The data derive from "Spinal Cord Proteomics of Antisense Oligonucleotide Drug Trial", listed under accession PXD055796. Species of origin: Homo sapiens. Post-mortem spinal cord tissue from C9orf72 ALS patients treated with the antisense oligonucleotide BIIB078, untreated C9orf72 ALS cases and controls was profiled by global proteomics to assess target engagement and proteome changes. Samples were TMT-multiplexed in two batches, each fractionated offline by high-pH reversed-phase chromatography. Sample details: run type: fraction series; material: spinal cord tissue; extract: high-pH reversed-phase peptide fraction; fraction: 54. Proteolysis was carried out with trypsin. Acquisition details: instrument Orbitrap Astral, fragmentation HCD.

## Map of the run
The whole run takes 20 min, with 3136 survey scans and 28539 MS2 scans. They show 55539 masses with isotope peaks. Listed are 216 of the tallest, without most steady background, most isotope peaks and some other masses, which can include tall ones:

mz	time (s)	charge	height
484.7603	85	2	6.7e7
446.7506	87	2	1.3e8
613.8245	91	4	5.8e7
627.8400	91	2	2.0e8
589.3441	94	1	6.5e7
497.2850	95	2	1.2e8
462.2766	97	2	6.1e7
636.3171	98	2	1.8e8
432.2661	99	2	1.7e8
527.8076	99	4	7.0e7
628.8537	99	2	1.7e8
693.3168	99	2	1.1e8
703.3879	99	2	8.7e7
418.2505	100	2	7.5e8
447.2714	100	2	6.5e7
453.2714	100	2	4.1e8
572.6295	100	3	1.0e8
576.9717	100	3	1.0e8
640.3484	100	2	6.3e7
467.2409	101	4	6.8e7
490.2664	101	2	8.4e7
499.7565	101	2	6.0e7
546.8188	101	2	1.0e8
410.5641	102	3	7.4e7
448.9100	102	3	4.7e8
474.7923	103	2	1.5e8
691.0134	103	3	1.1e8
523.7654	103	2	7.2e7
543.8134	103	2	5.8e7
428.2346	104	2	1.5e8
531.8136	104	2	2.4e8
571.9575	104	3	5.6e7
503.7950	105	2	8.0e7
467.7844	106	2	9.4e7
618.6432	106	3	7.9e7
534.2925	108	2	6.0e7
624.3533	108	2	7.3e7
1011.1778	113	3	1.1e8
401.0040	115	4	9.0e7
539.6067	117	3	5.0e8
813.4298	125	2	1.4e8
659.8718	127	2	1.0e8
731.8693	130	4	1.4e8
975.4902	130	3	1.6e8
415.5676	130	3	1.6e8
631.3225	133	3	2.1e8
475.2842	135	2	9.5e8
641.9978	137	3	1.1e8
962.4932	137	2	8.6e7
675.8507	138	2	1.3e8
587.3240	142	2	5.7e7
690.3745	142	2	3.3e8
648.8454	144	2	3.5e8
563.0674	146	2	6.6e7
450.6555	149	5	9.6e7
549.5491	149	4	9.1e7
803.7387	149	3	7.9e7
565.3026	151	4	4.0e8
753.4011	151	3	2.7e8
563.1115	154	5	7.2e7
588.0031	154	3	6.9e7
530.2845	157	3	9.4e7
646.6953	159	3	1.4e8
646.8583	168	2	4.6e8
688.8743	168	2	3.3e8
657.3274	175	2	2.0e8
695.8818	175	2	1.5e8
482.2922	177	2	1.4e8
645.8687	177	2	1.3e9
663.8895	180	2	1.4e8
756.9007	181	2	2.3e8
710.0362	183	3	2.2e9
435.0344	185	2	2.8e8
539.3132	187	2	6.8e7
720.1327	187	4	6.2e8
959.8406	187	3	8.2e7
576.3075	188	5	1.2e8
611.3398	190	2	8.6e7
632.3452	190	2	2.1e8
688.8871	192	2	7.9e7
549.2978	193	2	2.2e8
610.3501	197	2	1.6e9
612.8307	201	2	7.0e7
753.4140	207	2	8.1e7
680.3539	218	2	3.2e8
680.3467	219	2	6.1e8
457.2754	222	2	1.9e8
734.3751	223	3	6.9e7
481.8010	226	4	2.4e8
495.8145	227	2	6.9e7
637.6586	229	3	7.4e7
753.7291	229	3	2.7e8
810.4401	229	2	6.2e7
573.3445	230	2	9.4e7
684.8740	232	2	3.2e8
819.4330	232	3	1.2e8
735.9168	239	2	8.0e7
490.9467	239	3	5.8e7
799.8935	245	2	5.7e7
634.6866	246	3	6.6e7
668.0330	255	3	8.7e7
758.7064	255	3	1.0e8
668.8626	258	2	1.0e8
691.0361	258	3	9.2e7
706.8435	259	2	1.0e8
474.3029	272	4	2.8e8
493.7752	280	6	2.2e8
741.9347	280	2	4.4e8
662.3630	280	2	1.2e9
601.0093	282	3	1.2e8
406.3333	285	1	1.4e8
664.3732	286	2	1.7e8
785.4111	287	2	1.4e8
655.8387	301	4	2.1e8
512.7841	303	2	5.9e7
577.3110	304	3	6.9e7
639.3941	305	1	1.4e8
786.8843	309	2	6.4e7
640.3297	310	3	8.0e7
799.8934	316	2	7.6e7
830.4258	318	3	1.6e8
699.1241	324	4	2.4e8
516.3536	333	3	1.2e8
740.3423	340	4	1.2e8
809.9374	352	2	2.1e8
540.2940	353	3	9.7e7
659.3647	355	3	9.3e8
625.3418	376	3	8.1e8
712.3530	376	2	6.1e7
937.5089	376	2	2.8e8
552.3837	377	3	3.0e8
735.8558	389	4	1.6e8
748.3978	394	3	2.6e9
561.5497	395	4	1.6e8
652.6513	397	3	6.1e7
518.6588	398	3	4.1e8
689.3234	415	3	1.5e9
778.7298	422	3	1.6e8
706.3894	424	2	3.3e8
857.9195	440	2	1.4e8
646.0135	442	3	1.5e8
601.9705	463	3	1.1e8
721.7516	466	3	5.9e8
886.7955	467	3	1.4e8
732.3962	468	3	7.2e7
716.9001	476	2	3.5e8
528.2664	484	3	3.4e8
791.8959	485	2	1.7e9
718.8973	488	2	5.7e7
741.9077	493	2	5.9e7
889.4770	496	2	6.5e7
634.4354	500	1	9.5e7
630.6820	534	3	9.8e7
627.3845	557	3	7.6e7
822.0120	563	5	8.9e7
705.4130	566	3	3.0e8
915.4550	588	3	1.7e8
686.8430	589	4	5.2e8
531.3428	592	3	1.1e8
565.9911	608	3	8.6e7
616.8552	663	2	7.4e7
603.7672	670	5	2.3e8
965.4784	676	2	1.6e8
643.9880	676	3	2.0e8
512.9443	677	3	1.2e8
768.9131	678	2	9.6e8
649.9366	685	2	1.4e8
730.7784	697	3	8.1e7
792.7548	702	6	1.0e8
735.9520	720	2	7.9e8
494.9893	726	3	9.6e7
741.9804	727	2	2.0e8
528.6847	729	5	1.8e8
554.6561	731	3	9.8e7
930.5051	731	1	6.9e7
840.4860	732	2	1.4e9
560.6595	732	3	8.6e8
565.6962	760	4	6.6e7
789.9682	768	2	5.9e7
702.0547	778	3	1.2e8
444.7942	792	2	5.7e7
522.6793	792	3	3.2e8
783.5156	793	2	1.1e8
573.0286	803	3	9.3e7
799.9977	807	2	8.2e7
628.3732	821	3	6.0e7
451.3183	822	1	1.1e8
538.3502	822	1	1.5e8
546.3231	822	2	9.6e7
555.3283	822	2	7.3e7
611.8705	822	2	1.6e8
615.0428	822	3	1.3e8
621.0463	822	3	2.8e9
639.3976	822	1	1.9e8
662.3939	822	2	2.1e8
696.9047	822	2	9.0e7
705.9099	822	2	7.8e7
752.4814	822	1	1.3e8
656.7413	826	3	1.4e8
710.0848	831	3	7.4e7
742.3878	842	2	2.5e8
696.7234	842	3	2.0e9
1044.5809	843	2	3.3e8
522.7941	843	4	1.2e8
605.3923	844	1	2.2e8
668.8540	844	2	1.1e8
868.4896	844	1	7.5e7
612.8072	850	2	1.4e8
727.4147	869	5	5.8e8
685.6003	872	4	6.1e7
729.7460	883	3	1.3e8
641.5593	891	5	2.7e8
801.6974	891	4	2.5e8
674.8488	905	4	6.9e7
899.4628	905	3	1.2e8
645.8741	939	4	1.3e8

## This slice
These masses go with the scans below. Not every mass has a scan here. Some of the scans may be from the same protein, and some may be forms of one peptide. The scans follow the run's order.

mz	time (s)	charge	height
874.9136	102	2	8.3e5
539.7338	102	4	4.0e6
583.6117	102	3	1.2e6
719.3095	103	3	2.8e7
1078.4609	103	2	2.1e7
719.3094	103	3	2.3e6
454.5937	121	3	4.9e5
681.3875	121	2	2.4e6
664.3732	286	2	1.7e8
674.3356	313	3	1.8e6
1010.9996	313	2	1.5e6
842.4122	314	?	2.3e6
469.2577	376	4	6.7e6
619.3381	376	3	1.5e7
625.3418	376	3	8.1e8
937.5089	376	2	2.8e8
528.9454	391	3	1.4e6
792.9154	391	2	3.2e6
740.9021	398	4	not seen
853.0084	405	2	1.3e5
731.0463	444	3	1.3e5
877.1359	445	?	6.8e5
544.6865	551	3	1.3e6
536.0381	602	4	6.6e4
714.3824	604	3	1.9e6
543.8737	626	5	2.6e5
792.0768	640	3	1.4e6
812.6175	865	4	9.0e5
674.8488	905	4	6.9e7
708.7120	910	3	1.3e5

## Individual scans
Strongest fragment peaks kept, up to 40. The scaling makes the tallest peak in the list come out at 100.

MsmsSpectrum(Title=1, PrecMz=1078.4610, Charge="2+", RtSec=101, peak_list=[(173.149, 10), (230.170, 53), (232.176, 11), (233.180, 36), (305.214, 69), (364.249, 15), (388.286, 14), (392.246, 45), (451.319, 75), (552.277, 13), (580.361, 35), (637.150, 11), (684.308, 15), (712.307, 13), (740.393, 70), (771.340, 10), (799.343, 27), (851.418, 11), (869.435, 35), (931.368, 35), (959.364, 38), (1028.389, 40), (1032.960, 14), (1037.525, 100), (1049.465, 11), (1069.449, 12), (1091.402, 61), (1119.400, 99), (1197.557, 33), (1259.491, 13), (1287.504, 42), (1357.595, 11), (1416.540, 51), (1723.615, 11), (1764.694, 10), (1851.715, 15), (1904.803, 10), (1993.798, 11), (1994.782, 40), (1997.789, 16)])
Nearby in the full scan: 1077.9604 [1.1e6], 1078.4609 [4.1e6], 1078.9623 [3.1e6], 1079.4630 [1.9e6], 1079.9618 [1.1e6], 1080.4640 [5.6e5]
Peptide call: [+304.2071]-SC[+57.0215]C[+57.0215]SC[+57.0215]C[+57.0215]PAEC[+57.0215]EK[+304.2071], very high, 99%
Peak identities:
tag ion	305.214
a1	364.249
b1	392.246
y1	451.319
b2	552.277
y2	580.361
a3	684.308
b3	712.307
y3	740.393
a4	771.340
b4	799.343
y4-H2O	851.418
y4	869.435
b5	959.364
y6	1037.525
prec-H2O++	1069.449
a6	1091.402
b6	1119.400
y7	1197.557
y8	1357.595
b9	1416.540
y11	1764.694

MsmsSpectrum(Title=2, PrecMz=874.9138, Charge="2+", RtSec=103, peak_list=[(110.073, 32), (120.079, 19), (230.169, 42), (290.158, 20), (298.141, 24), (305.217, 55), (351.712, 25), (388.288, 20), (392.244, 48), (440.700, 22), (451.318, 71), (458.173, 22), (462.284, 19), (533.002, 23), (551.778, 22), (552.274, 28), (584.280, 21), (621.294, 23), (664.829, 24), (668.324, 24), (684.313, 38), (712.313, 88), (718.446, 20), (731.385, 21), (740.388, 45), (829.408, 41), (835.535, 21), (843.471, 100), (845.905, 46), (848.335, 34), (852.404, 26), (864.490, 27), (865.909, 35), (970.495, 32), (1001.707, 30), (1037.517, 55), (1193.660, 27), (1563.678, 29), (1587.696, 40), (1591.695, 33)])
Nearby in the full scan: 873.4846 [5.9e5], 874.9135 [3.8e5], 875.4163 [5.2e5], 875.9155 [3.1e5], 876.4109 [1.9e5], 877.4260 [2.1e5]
Against scan 1, the neutral mass is about 407.09 Da lighter. The two peak together, so the shorter may have broken off the longer in the ion source. Recurring here: scan 1's b1, b2, y1, y3 and y6.
Peptide call: [+304.2071]-SC[+57.0215]C[+57.0215]PAEC[+57.0215]EK[+304.2071], very high, 99%
Peak identities:
b1	392.244
y1	451.318
b2	552.274
a3	684.313
y3	740.388
y4-NH3	852.404
prec-H2O++	865.909
y6	1037.517

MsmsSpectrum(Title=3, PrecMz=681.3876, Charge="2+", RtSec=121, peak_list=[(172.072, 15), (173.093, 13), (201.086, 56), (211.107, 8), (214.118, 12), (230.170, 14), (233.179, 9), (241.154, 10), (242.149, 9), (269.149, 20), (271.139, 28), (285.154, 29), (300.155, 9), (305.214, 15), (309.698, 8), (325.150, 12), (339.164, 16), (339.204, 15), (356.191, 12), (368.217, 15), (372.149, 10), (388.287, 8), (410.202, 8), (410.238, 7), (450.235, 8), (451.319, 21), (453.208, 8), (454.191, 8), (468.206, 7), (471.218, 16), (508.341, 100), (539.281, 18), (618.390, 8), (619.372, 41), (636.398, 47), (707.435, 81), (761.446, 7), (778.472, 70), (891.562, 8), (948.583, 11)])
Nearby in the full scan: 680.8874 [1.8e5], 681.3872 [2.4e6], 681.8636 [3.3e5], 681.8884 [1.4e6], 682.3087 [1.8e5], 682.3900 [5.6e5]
Peptide call: AEVNGLAAQGK[+304.2071], very high, 99%
Peak identities:
int(NG)	172.072
a2	173.093
b2	201.086
int(VN)	214.118
int(GLA)	242.149
int(VNG)	271.139
int(NGL)	285.154
b3	300.155
tag ion	305.214
int(NGLA)	356.191
y1	451.319
b5-H2O	453.208
b5-NH3	454.191
b5	471.218
y2	508.341
y3-H2O	618.390
y3-NH3	619.372
y3	636.398
y4	707.435
y5-NH3	761.446
y5	778.472
y6	891.562
y7	948.583

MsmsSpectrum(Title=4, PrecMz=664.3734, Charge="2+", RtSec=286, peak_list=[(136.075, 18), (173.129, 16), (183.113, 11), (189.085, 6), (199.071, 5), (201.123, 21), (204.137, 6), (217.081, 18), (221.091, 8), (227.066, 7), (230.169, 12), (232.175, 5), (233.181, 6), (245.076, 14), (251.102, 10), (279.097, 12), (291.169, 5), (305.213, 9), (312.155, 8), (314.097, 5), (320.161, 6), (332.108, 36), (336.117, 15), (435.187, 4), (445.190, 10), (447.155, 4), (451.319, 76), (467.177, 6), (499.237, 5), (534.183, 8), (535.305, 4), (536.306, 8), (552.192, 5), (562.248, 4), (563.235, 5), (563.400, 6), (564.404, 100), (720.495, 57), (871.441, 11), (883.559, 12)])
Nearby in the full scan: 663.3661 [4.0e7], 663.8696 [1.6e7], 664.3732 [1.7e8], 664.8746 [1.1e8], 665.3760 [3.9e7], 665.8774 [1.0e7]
Peptide call: LSEDYGVLK[+304.2071], very high, 99%
Peak identities:
immonium Y	136.075
a2	173.129
b2-H2O	183.113
int(SE-CO)	189.085
int(SE-H2O)	199.071
b2	201.123
int(SE)	217.081
int(YG)	221.091
int(ED-H2O)	227.066
int(ED)	245.076
int(DY-CO)	251.102
int(DY)	279.097
tag ion	305.213
b3-H2O	312.155
int(SED-H2O)	314.097
int(YGV)	320.161
int(SED)	332.108
int(DYG)	336.117
int(DYGV)	435.187
b4	445.190
y1	451.319
y2	564.404
y4	720.495
y5	883.559

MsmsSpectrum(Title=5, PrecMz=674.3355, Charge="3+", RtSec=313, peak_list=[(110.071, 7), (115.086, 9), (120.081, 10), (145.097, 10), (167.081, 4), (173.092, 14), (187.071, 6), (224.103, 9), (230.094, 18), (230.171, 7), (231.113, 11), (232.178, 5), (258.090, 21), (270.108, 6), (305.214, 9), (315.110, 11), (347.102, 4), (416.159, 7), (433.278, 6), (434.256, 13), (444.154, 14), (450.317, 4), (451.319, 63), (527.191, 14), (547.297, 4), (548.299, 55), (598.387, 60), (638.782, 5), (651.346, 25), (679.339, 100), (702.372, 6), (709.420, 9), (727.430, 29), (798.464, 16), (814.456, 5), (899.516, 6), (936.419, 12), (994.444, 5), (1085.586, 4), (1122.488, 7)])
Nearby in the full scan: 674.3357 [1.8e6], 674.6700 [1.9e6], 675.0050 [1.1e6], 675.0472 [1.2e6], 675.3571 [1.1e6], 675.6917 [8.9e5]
Peptide call: [+304.2071]-ENMPC[+57.0215]GETAEFK[+304.2071], very high, 99%
Peak identities:
immonium F	120.081
int(TA-CO)	145.097
int(TA)	173.092
int(GE)	187.071
int(PC[+57.0215]-CO)	230.094
int(PC[+57.0215])	258.090
tag ion	305.214
int(PC[+57.0215]G)	315.110
int(C[+57.0215]GE)	347.102
b1	434.256
int(PC[+57.0215]GE)	444.154
y1	451.319
b2	548.299
y2	598.387
a3	651.346
b3	679.339
y3-H2O	709.420
y3	727.430
y4	798.464
y5	899.516
b5	936.419
y7	1085.586
b7	1122.488

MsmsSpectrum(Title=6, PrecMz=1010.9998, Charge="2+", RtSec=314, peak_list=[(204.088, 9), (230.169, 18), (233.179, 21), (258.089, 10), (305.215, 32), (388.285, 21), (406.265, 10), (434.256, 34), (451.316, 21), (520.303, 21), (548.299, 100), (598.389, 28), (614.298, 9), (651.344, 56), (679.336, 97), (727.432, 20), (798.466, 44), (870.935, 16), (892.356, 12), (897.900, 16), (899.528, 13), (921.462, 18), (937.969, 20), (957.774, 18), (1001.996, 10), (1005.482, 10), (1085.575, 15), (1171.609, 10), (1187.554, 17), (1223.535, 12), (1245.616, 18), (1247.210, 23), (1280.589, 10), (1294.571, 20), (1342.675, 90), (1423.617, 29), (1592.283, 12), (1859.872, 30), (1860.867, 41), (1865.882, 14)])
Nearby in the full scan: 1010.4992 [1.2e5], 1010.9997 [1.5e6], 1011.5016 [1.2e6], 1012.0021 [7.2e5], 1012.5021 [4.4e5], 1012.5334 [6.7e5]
The same neutral mass as scan 5, at another charge and at about the same time. Recurring here: that scan's b2, b3, y1, y2, y3, y4, y5 and y7.
Peptide call: [+304.2071]-ENMPC[+57.0215]GETAEFK[+304.2071], very high, 99%
Peak identities:
int(PC[+57.0215])	258.089
tag ion	305.215
a1	406.265
b1	434.256
y1	451.316
a2	520.303
b2	548.299
y2	598.389
y8-H2O++	614.298
a3	651.344
b3	679.336
y3	727.432
y4	798.466
y5	899.528
prec-H2O++	1001.996
y7	1085.575
b8	1223.535
y8	1245.616
b9	1294.571
y9	1342.675
b10	1423.617

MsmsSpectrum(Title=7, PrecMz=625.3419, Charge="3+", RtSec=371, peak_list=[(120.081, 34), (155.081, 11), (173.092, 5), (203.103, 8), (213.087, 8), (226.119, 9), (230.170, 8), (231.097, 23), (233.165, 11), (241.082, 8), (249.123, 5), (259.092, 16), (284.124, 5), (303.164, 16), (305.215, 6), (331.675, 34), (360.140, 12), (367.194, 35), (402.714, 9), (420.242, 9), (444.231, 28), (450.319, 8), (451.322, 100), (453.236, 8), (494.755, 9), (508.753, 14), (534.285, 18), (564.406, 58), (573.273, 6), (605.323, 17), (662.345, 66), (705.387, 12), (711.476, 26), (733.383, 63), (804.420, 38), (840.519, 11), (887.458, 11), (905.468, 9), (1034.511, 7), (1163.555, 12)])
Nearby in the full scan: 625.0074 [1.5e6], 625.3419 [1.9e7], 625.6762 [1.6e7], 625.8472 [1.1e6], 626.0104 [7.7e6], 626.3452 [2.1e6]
Peptide call: [+304.2071]-DNAGAATEEFIK[+304.2071], very high, 99%
Peak identities:
immonium F	120.081
int(AT-H2O)	155.081
int(AT)	173.092
int(TE-CO)	203.103
int(TE-H2O)	213.087
int(TE)	231.097
int(EE-H2O)	241.082
int(EE)	259.092
tag ion	305.215
int(TEE)	360.140
b1	420.242
y1	451.322
b2	534.285
y2	564.406
b3	605.323
b4	662.345
a5	705.387
y3	711.476
b5	733.383
b6	804.420
y4	840.519
b7-H2O	887.458
b7	905.468
b8	1034.511
b9	1163.555

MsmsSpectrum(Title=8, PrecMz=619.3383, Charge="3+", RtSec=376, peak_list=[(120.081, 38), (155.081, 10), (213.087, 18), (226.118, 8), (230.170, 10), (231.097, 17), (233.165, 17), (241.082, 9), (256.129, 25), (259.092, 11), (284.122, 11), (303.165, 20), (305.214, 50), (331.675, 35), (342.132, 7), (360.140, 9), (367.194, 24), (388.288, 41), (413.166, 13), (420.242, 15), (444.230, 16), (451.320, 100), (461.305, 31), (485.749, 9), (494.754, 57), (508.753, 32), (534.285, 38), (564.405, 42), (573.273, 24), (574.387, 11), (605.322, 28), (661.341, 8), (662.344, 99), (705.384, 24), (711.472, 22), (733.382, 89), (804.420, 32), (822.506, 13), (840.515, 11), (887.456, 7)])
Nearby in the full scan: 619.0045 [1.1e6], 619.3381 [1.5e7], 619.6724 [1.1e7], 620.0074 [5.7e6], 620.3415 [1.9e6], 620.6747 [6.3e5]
Against scan 7, the neutral mass is about 18.01 Da lighter. Recurring here: scan 7's b3, b4, b5, b6, y1, y2, y3 and y4. Moved by the same mass: that scan's b7 to 887.456.
Peptide call: [+304.2071]-DNAGAAT[-18.0106]EEFIK[+304.2071], high, 85% / [+304.2071]-DNAGAATE[-18.0106]EFIK[+304.2071], very low, 5%
The site of the modification is ambiguous.
Peak identities (best match):
immonium F	120.081
int(AT[-18.0106])	155.081
int(T[-18.0106]E)	213.087
int(AAT[-18.0106])	226.118
int(EE-CO)	231.097
int(EE-H2O)	241.082
int(EE)	259.092
int(AT[-18.0106]E)	284.122
tag ion	305.214
int(T[-18.0106]EE)	342.132
int(AT[-18.0106]EE)	413.166
b1	420.242
y1	451.320
b2	534.285
y2	564.405
b3	605.322
b4	662.344
a5	705.384
y3	711.472
b5	733.382
b6	804.420
y4-H2O	822.506
y4	840.515
b7	887.456

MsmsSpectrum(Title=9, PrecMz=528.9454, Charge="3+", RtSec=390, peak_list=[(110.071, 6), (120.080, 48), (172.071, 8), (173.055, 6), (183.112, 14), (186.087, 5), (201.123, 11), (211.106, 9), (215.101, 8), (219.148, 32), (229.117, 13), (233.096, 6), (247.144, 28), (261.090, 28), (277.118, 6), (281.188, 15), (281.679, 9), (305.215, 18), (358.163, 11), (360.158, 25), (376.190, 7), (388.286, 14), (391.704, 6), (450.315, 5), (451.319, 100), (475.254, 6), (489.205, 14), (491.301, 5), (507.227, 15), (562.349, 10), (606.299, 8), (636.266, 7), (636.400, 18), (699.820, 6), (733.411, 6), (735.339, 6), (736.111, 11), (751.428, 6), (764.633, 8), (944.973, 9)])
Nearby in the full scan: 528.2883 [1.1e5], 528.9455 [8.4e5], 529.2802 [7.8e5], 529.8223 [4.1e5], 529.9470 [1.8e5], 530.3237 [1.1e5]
Peptide call: FVMEVEVDGQK[+304.2071], very high, 99%
Peak identities:
immonium F	120.080
int(DG)	173.055
int(GQ)	186.087
int(EV-CO)	201.123
int(EV-H2O)	211.106
int(VD)	215.101
a2	219.148
int(EV)	229.117
int(ME-CO)	233.096
b2	247.144
int(ME)	261.090
y2-NH3++	281.679
tag ion	305.215
int(EVE)	358.163
int(VME)	360.158
y1	451.319
int(MEVE)	489.205
b4	507.227
y2-NH3	562.349
b5	606.299
y3	636.400
y4-H2O	733.411
b6	735.339
y4	751.428

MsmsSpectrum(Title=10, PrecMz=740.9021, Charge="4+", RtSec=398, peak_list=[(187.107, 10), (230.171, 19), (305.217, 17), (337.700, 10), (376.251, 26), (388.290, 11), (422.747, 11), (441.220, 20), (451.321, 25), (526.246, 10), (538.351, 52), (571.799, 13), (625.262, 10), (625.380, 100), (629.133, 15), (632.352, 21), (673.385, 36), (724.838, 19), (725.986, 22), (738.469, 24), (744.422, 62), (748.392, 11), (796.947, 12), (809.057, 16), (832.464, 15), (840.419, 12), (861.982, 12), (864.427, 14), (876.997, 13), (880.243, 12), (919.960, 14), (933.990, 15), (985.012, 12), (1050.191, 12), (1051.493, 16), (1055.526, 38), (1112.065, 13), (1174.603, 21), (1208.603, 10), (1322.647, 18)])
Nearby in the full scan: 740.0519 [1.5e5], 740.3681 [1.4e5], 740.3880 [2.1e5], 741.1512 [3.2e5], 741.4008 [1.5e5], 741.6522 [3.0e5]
Peptide call: [+304.2071]-APEAAVSEDGK[+304.2071]SDDELLSSK[+304.2071], very high, 99%
Peak identities:
int(VS)	187.107
tag ion	305.217
b1	376.251
y1	451.321
y2	538.351
y3	625.380
b4	673.385
y4	738.469
b5	744.422
b11++	832.464
b15++	1055.526
b16++	1112.065
b9	1174.603

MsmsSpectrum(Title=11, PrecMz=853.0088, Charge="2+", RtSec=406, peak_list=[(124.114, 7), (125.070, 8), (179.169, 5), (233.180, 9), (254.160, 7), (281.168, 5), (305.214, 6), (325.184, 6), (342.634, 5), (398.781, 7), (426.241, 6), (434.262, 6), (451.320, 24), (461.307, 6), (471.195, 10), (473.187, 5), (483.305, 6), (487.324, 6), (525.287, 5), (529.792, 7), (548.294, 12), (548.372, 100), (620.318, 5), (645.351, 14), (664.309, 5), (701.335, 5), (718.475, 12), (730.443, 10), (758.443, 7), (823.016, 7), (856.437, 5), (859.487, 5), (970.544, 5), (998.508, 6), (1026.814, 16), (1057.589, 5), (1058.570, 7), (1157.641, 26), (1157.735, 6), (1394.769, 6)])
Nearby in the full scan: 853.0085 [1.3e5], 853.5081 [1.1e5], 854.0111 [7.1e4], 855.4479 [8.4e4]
Peptide call: [+304.2071]-ENPLTQAVPK[+304.2071], very high, 99%
Peak identities:
tag ion	305.214
int(NPL)	325.184
b1	434.262
y1	451.320
b2	548.294
y2	548.372
b3	645.351
y4	718.475
a4	730.443
b4	758.443
b5	859.487
b7	1058.570
b8	1157.641
y8	1157.735

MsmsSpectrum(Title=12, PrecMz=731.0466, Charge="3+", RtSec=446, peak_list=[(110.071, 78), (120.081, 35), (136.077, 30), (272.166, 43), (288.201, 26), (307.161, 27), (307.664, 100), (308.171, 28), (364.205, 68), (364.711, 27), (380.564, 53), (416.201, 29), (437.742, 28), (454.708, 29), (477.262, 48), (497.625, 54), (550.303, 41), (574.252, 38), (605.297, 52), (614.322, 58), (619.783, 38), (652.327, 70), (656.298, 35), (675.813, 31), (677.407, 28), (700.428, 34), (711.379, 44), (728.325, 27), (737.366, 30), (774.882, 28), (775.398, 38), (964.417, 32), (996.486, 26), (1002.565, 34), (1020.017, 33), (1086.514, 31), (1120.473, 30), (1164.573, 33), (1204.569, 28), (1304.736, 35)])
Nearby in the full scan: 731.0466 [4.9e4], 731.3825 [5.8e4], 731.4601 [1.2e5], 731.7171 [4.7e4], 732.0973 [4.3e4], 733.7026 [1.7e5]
Peptide call: [+304.2071]-GDHIFLQATEGSVEDIR, high, 90%
Peak identities:
immonium H	110.071
immonium F	120.081
y2	288.201
b3++	307.664
b4++	364.205
b5++	437.742
b2	477.262
b3	614.322
y7	775.398
y11	1204.569

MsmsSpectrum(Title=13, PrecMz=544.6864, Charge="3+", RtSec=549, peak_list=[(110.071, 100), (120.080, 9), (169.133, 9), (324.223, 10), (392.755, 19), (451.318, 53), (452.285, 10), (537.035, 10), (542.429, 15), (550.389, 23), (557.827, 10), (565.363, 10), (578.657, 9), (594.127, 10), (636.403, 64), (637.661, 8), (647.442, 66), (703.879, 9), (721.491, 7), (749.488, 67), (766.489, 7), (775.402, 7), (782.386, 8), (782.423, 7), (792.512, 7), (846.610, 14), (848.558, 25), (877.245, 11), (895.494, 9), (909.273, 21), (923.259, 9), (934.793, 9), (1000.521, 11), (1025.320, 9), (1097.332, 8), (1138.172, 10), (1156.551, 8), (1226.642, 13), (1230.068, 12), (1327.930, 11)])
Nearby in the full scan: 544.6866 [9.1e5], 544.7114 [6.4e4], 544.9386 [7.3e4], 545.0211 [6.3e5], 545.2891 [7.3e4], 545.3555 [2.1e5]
Peptide call: [+304.2071]-FLAIVHPVK[+304.2071], very high, 99%
Peak identities:
immonium H	110.071
immonium F	120.080
y3++	324.223
y4++	392.755
y1	451.318
b1	452.285
y2	550.389
b2	565.363
b3	636.403
y3	647.442
a4	721.491
b4	749.488
y4-H2O	766.489
b5	848.558

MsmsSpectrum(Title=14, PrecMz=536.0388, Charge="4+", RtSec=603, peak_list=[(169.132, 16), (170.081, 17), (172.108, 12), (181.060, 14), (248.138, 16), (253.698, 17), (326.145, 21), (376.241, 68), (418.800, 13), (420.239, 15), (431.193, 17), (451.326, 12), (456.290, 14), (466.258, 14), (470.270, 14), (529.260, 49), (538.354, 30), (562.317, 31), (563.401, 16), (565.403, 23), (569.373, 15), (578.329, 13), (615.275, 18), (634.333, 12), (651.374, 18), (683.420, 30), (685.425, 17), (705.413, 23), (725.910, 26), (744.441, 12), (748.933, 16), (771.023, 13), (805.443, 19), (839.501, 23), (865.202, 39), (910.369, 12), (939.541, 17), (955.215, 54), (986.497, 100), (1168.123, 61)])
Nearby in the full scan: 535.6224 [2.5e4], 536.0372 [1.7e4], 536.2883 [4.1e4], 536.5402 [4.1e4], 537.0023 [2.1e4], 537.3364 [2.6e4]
Peptide call: [+304.2071]-EQLQQEIEDWSK[+304.2071], high, 90%
Peak identities:
y4++	420.239
y1	451.326
y2	538.354
b2	562.317

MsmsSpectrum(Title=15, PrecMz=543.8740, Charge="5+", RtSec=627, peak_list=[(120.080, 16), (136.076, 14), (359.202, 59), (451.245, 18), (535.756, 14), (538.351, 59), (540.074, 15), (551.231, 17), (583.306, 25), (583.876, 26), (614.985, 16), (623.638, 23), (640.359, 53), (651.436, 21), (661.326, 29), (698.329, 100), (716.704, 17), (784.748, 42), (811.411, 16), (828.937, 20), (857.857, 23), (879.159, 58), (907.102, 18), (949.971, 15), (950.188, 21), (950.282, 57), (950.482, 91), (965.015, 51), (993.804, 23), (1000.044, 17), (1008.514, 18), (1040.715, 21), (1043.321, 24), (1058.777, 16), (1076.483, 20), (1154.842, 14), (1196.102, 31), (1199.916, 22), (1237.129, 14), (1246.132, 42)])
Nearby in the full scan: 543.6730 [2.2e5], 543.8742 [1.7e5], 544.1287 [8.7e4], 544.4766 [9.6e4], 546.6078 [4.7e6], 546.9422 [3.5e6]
Peptide call: [+304.2071]-YDDIEGAN[+0.9840]YFQQANELSK[+304.2071] isolated at M+1, very low, 20% / [+304.2071]-YDDIEGANYFQQAN[+0.9840]ELSK[+304.2071] isolated at M+1, very low, 10% / [+304.2071]-YDDIEGANYFQQ[+0.9840]ANELSK[+304.2071] isolated at M+1, very low, 5% / none of these, moderate, 65%
Peak identities (best match):
immonium F	120.080
immonium Y	136.076
y2	538.351
prec-H2O^5	540.074
b2	583.306
y3	651.436
b3	698.329
b4	811.411

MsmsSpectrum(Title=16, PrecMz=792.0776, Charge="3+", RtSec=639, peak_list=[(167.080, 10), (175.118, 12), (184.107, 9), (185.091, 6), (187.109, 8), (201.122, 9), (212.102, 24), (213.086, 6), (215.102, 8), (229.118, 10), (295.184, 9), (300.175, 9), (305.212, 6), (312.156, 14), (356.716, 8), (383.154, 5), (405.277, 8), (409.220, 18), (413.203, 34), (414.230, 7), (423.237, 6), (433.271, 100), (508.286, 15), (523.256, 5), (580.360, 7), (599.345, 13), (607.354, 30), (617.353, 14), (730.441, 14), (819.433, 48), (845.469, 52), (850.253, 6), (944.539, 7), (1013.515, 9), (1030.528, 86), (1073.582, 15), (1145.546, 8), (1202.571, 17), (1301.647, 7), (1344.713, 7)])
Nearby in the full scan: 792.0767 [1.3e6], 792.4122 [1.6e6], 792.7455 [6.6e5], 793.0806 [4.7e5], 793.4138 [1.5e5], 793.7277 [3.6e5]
Peptide call: [+304.2071]-QPSLDVEVGDPNPDVVSFR, very high, 99%
Peak identities:
int(PS-H2O)	167.080
y1	175.118
int(PN-CO)	184.107
int(PS)	185.091
int(VS)	187.109
int(SL)	201.122
int(PN)	212.102
int(DP)	213.086
int(DV)	215.102
int(LD)	229.118
tag ion	305.212
int(PDV)	312.156
a1	405.277
y3	409.220
int(PSLD)	413.203
b1	433.271
y4	508.286
b3-H2O	599.345
y5	607.354
b3	617.353
b4	730.441
y7	819.433
b5	845.469
b6	944.539
y9-NH3	1013.515
y9	1030.528
b7	1073.582
y10	1145.546
y11	1202.571
y12	1301.647
b10	1344.713

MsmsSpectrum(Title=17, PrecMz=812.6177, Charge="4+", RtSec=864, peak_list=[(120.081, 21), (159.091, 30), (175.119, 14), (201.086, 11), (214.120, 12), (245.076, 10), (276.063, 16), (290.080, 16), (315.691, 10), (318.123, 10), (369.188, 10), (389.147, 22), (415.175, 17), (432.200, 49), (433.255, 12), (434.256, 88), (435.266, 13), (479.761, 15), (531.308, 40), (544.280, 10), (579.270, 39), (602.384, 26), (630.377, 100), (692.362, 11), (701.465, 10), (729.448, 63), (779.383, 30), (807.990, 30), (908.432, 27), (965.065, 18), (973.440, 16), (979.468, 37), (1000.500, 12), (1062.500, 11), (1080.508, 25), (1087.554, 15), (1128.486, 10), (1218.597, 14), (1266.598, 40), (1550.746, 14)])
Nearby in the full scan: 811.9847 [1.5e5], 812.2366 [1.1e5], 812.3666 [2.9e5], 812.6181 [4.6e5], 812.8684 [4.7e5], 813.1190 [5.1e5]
Peptide call: [+304.2071]-EPVVNDEMC[+57.0215]DVC[+57.0215]EVWTAESLFPC[+57.0215]R isolated at M+1, very high, 99%
Peak identities:
immonium F	120.081
immonium W	159.091
y1	175.119
int(AE)	201.086
int(VN)	214.120
int(DE)	245.076
int(C[+57.0215]D)	276.063
int(C[+57.0215]E)	290.080
y2-NH3	318.123
int(VC[+57.0215]E)	389.147
y3-NH3	415.175
y3	432.200
b1	434.256
b2	531.308
y4	579.270
a3	602.384
b3	630.377
y5	692.362
b4	729.448
y6	779.383
y7	908.432
y8	979.468
y9-H2O	1062.500
y9	1080.508
b7	1087.554
b8	1218.597
y10	1266.598

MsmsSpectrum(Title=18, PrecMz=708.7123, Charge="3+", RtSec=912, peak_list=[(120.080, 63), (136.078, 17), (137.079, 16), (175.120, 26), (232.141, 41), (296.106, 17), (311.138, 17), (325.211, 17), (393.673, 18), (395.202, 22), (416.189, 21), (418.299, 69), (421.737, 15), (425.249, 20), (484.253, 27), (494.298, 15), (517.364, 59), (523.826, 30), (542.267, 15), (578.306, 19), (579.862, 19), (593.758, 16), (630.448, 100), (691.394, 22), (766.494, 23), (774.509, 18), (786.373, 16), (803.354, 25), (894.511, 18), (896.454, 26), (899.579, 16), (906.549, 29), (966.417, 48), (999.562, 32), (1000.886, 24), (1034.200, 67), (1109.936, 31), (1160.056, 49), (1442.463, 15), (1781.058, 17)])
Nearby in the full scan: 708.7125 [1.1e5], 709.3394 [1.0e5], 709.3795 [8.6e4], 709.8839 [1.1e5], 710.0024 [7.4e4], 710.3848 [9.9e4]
Peptide call: [+304.2071]-IVLPGNFLYC[+57.0215]TFYGR, very high, 99%
Peak identities:
immonium F	120.080
immonium Y	136.078
y1	175.120
y2	232.141
int(FY)	311.138
y6-NH3++	393.673
y3	395.202
b1	418.299
b2	517.364
y4	542.267
b3	630.448
y6	803.354
y7	966.417

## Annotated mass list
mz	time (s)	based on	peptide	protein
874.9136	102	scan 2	[+304.2071]-SC[+57.0215]C[+57.0215]PAEC[+57.0215]EK[+304.2071]	MT3
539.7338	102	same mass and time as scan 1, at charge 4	[+304.2071]-SC[+57.0215]C[+57.0215]SC[+57.0215]C[+57.0215]PAEC[+57.0215]EK[+304.2071]	MT3
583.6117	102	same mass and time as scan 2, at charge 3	[+304.2071]-SC[+57.0215]C[+57.0215]PAEC[+57.0215]EK[+304.2071]	MT3
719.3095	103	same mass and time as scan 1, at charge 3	[+304.2071]-SC[+57.0215]C[+57.0215]SC[+57.0215]C[+57.0215]PAEC[+57.0215]EK[+304.2071]	MT3
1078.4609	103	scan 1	[+304.2071]-SC[+57.0215]C[+57.0215]SC[+57.0215]C[+57.0215]PAEC[+57.0215]EK[+304.2071]	MT3
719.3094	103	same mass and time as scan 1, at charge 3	[+304.2071]-SC[+57.0215]C[+57.0215]SC[+57.0215]C[+57.0215]PAEC[+57.0215]EK[+304.2071]	MT3
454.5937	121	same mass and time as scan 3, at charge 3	AEVNGLAAQGK[+304.2071]	ALDOC
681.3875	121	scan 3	AEVNGLAAQGK[+304.2071]	ALDOC
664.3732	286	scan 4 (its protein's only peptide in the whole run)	LSEDYGVLK[+304.2071]	PRDX2 (rests on one peptide)
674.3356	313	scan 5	[+304.2071]-ENMPC[+57.0215]GETAEFK[+304.2071]	OXR1
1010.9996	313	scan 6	[+304.2071]-ENMPC[+57.0215]GETAEFK[+304.2071]	OXR1
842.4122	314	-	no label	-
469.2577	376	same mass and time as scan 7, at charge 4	[+304.2071]-DNAGAATEEFIK[+304.2071]	ALDOC
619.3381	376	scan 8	[+304.2071]-DNAGAAT[-18.0106]EEFIK[+304.2071] (site uncertain)	ALDOC
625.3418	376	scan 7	[+304.2071]-DNAGAATEEFIK[+304.2071]	ALDOC
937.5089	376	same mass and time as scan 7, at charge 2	[+304.2071]-DNAGAATEEFIK[+304.2071]	ALDOC
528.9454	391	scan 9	FVMEVEVDGQK[+304.2071]	ILF3 (or a close relative)
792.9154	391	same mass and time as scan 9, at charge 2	FVMEVEVDGQK[+304.2071]	ILF3 (or a close relative)
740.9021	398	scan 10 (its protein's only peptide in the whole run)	[+304.2071]-APEAAVSEDGK[+304.2071]SDDELLSSK[+304.2071]	NAV1 (rests on one peptide)
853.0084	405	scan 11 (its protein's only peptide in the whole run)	[+304.2071]-ENPLTQAVPK[+304.2071]	C7 (rests on one peptide)
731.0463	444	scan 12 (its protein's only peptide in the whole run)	[+304.2071]-GDHIFLQATEGSVEDIR	SIPA1L3 (rests on one peptide)
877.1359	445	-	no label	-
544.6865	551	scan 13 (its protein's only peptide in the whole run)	[+304.2071]-FLAIVHPVK[+304.2071]	GPR17 (rests on one peptide)
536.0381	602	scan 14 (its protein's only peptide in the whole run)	[+304.2071]-EQLQQEIEDWSK[+304.2071]	MIA3 (rests on one peptide)
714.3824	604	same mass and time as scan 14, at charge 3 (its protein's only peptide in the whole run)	[+304.2071]-EQLQQEIEDWSK[+304.2071]	MIA3 (rests on one peptide)
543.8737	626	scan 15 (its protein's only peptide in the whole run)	[+304.2071]-YDDIEGAN[+0.9840]YFQQANELSK[+304.2071] isolated at M+1 (only a guess)	NDUFS1, if the peptide is right (rests on one peptide)
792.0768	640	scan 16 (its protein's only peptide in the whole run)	[+304.2071]-QPSLDVEVGDPNPDVVSFR	PDE1B (rests on one peptide)
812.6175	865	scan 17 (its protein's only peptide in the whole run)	[+304.2071]-EPVVNDEMC[+57.0215]DVC[+57.0215]EVWTAESLFPC[+57.0215]R isolated at M+1	PHF24 (rests on one peptide)
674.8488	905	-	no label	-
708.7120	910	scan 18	[+304.2071]-IVLPGNFLYC[+57.0215]TFYGR	AFG2A

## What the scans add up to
- Scans 1 and 2: 2 peptides of Metallothionein-3 (MT3, P25713). These scans cover residues 33-44 of its 68 residues.
- Scans 3, 7 and 8: 2 peptides of Fructose-bisphosphate aldolase C (ALDOC, P09972). These scans cover residues 319-330 and 332-342 of its 364 residues.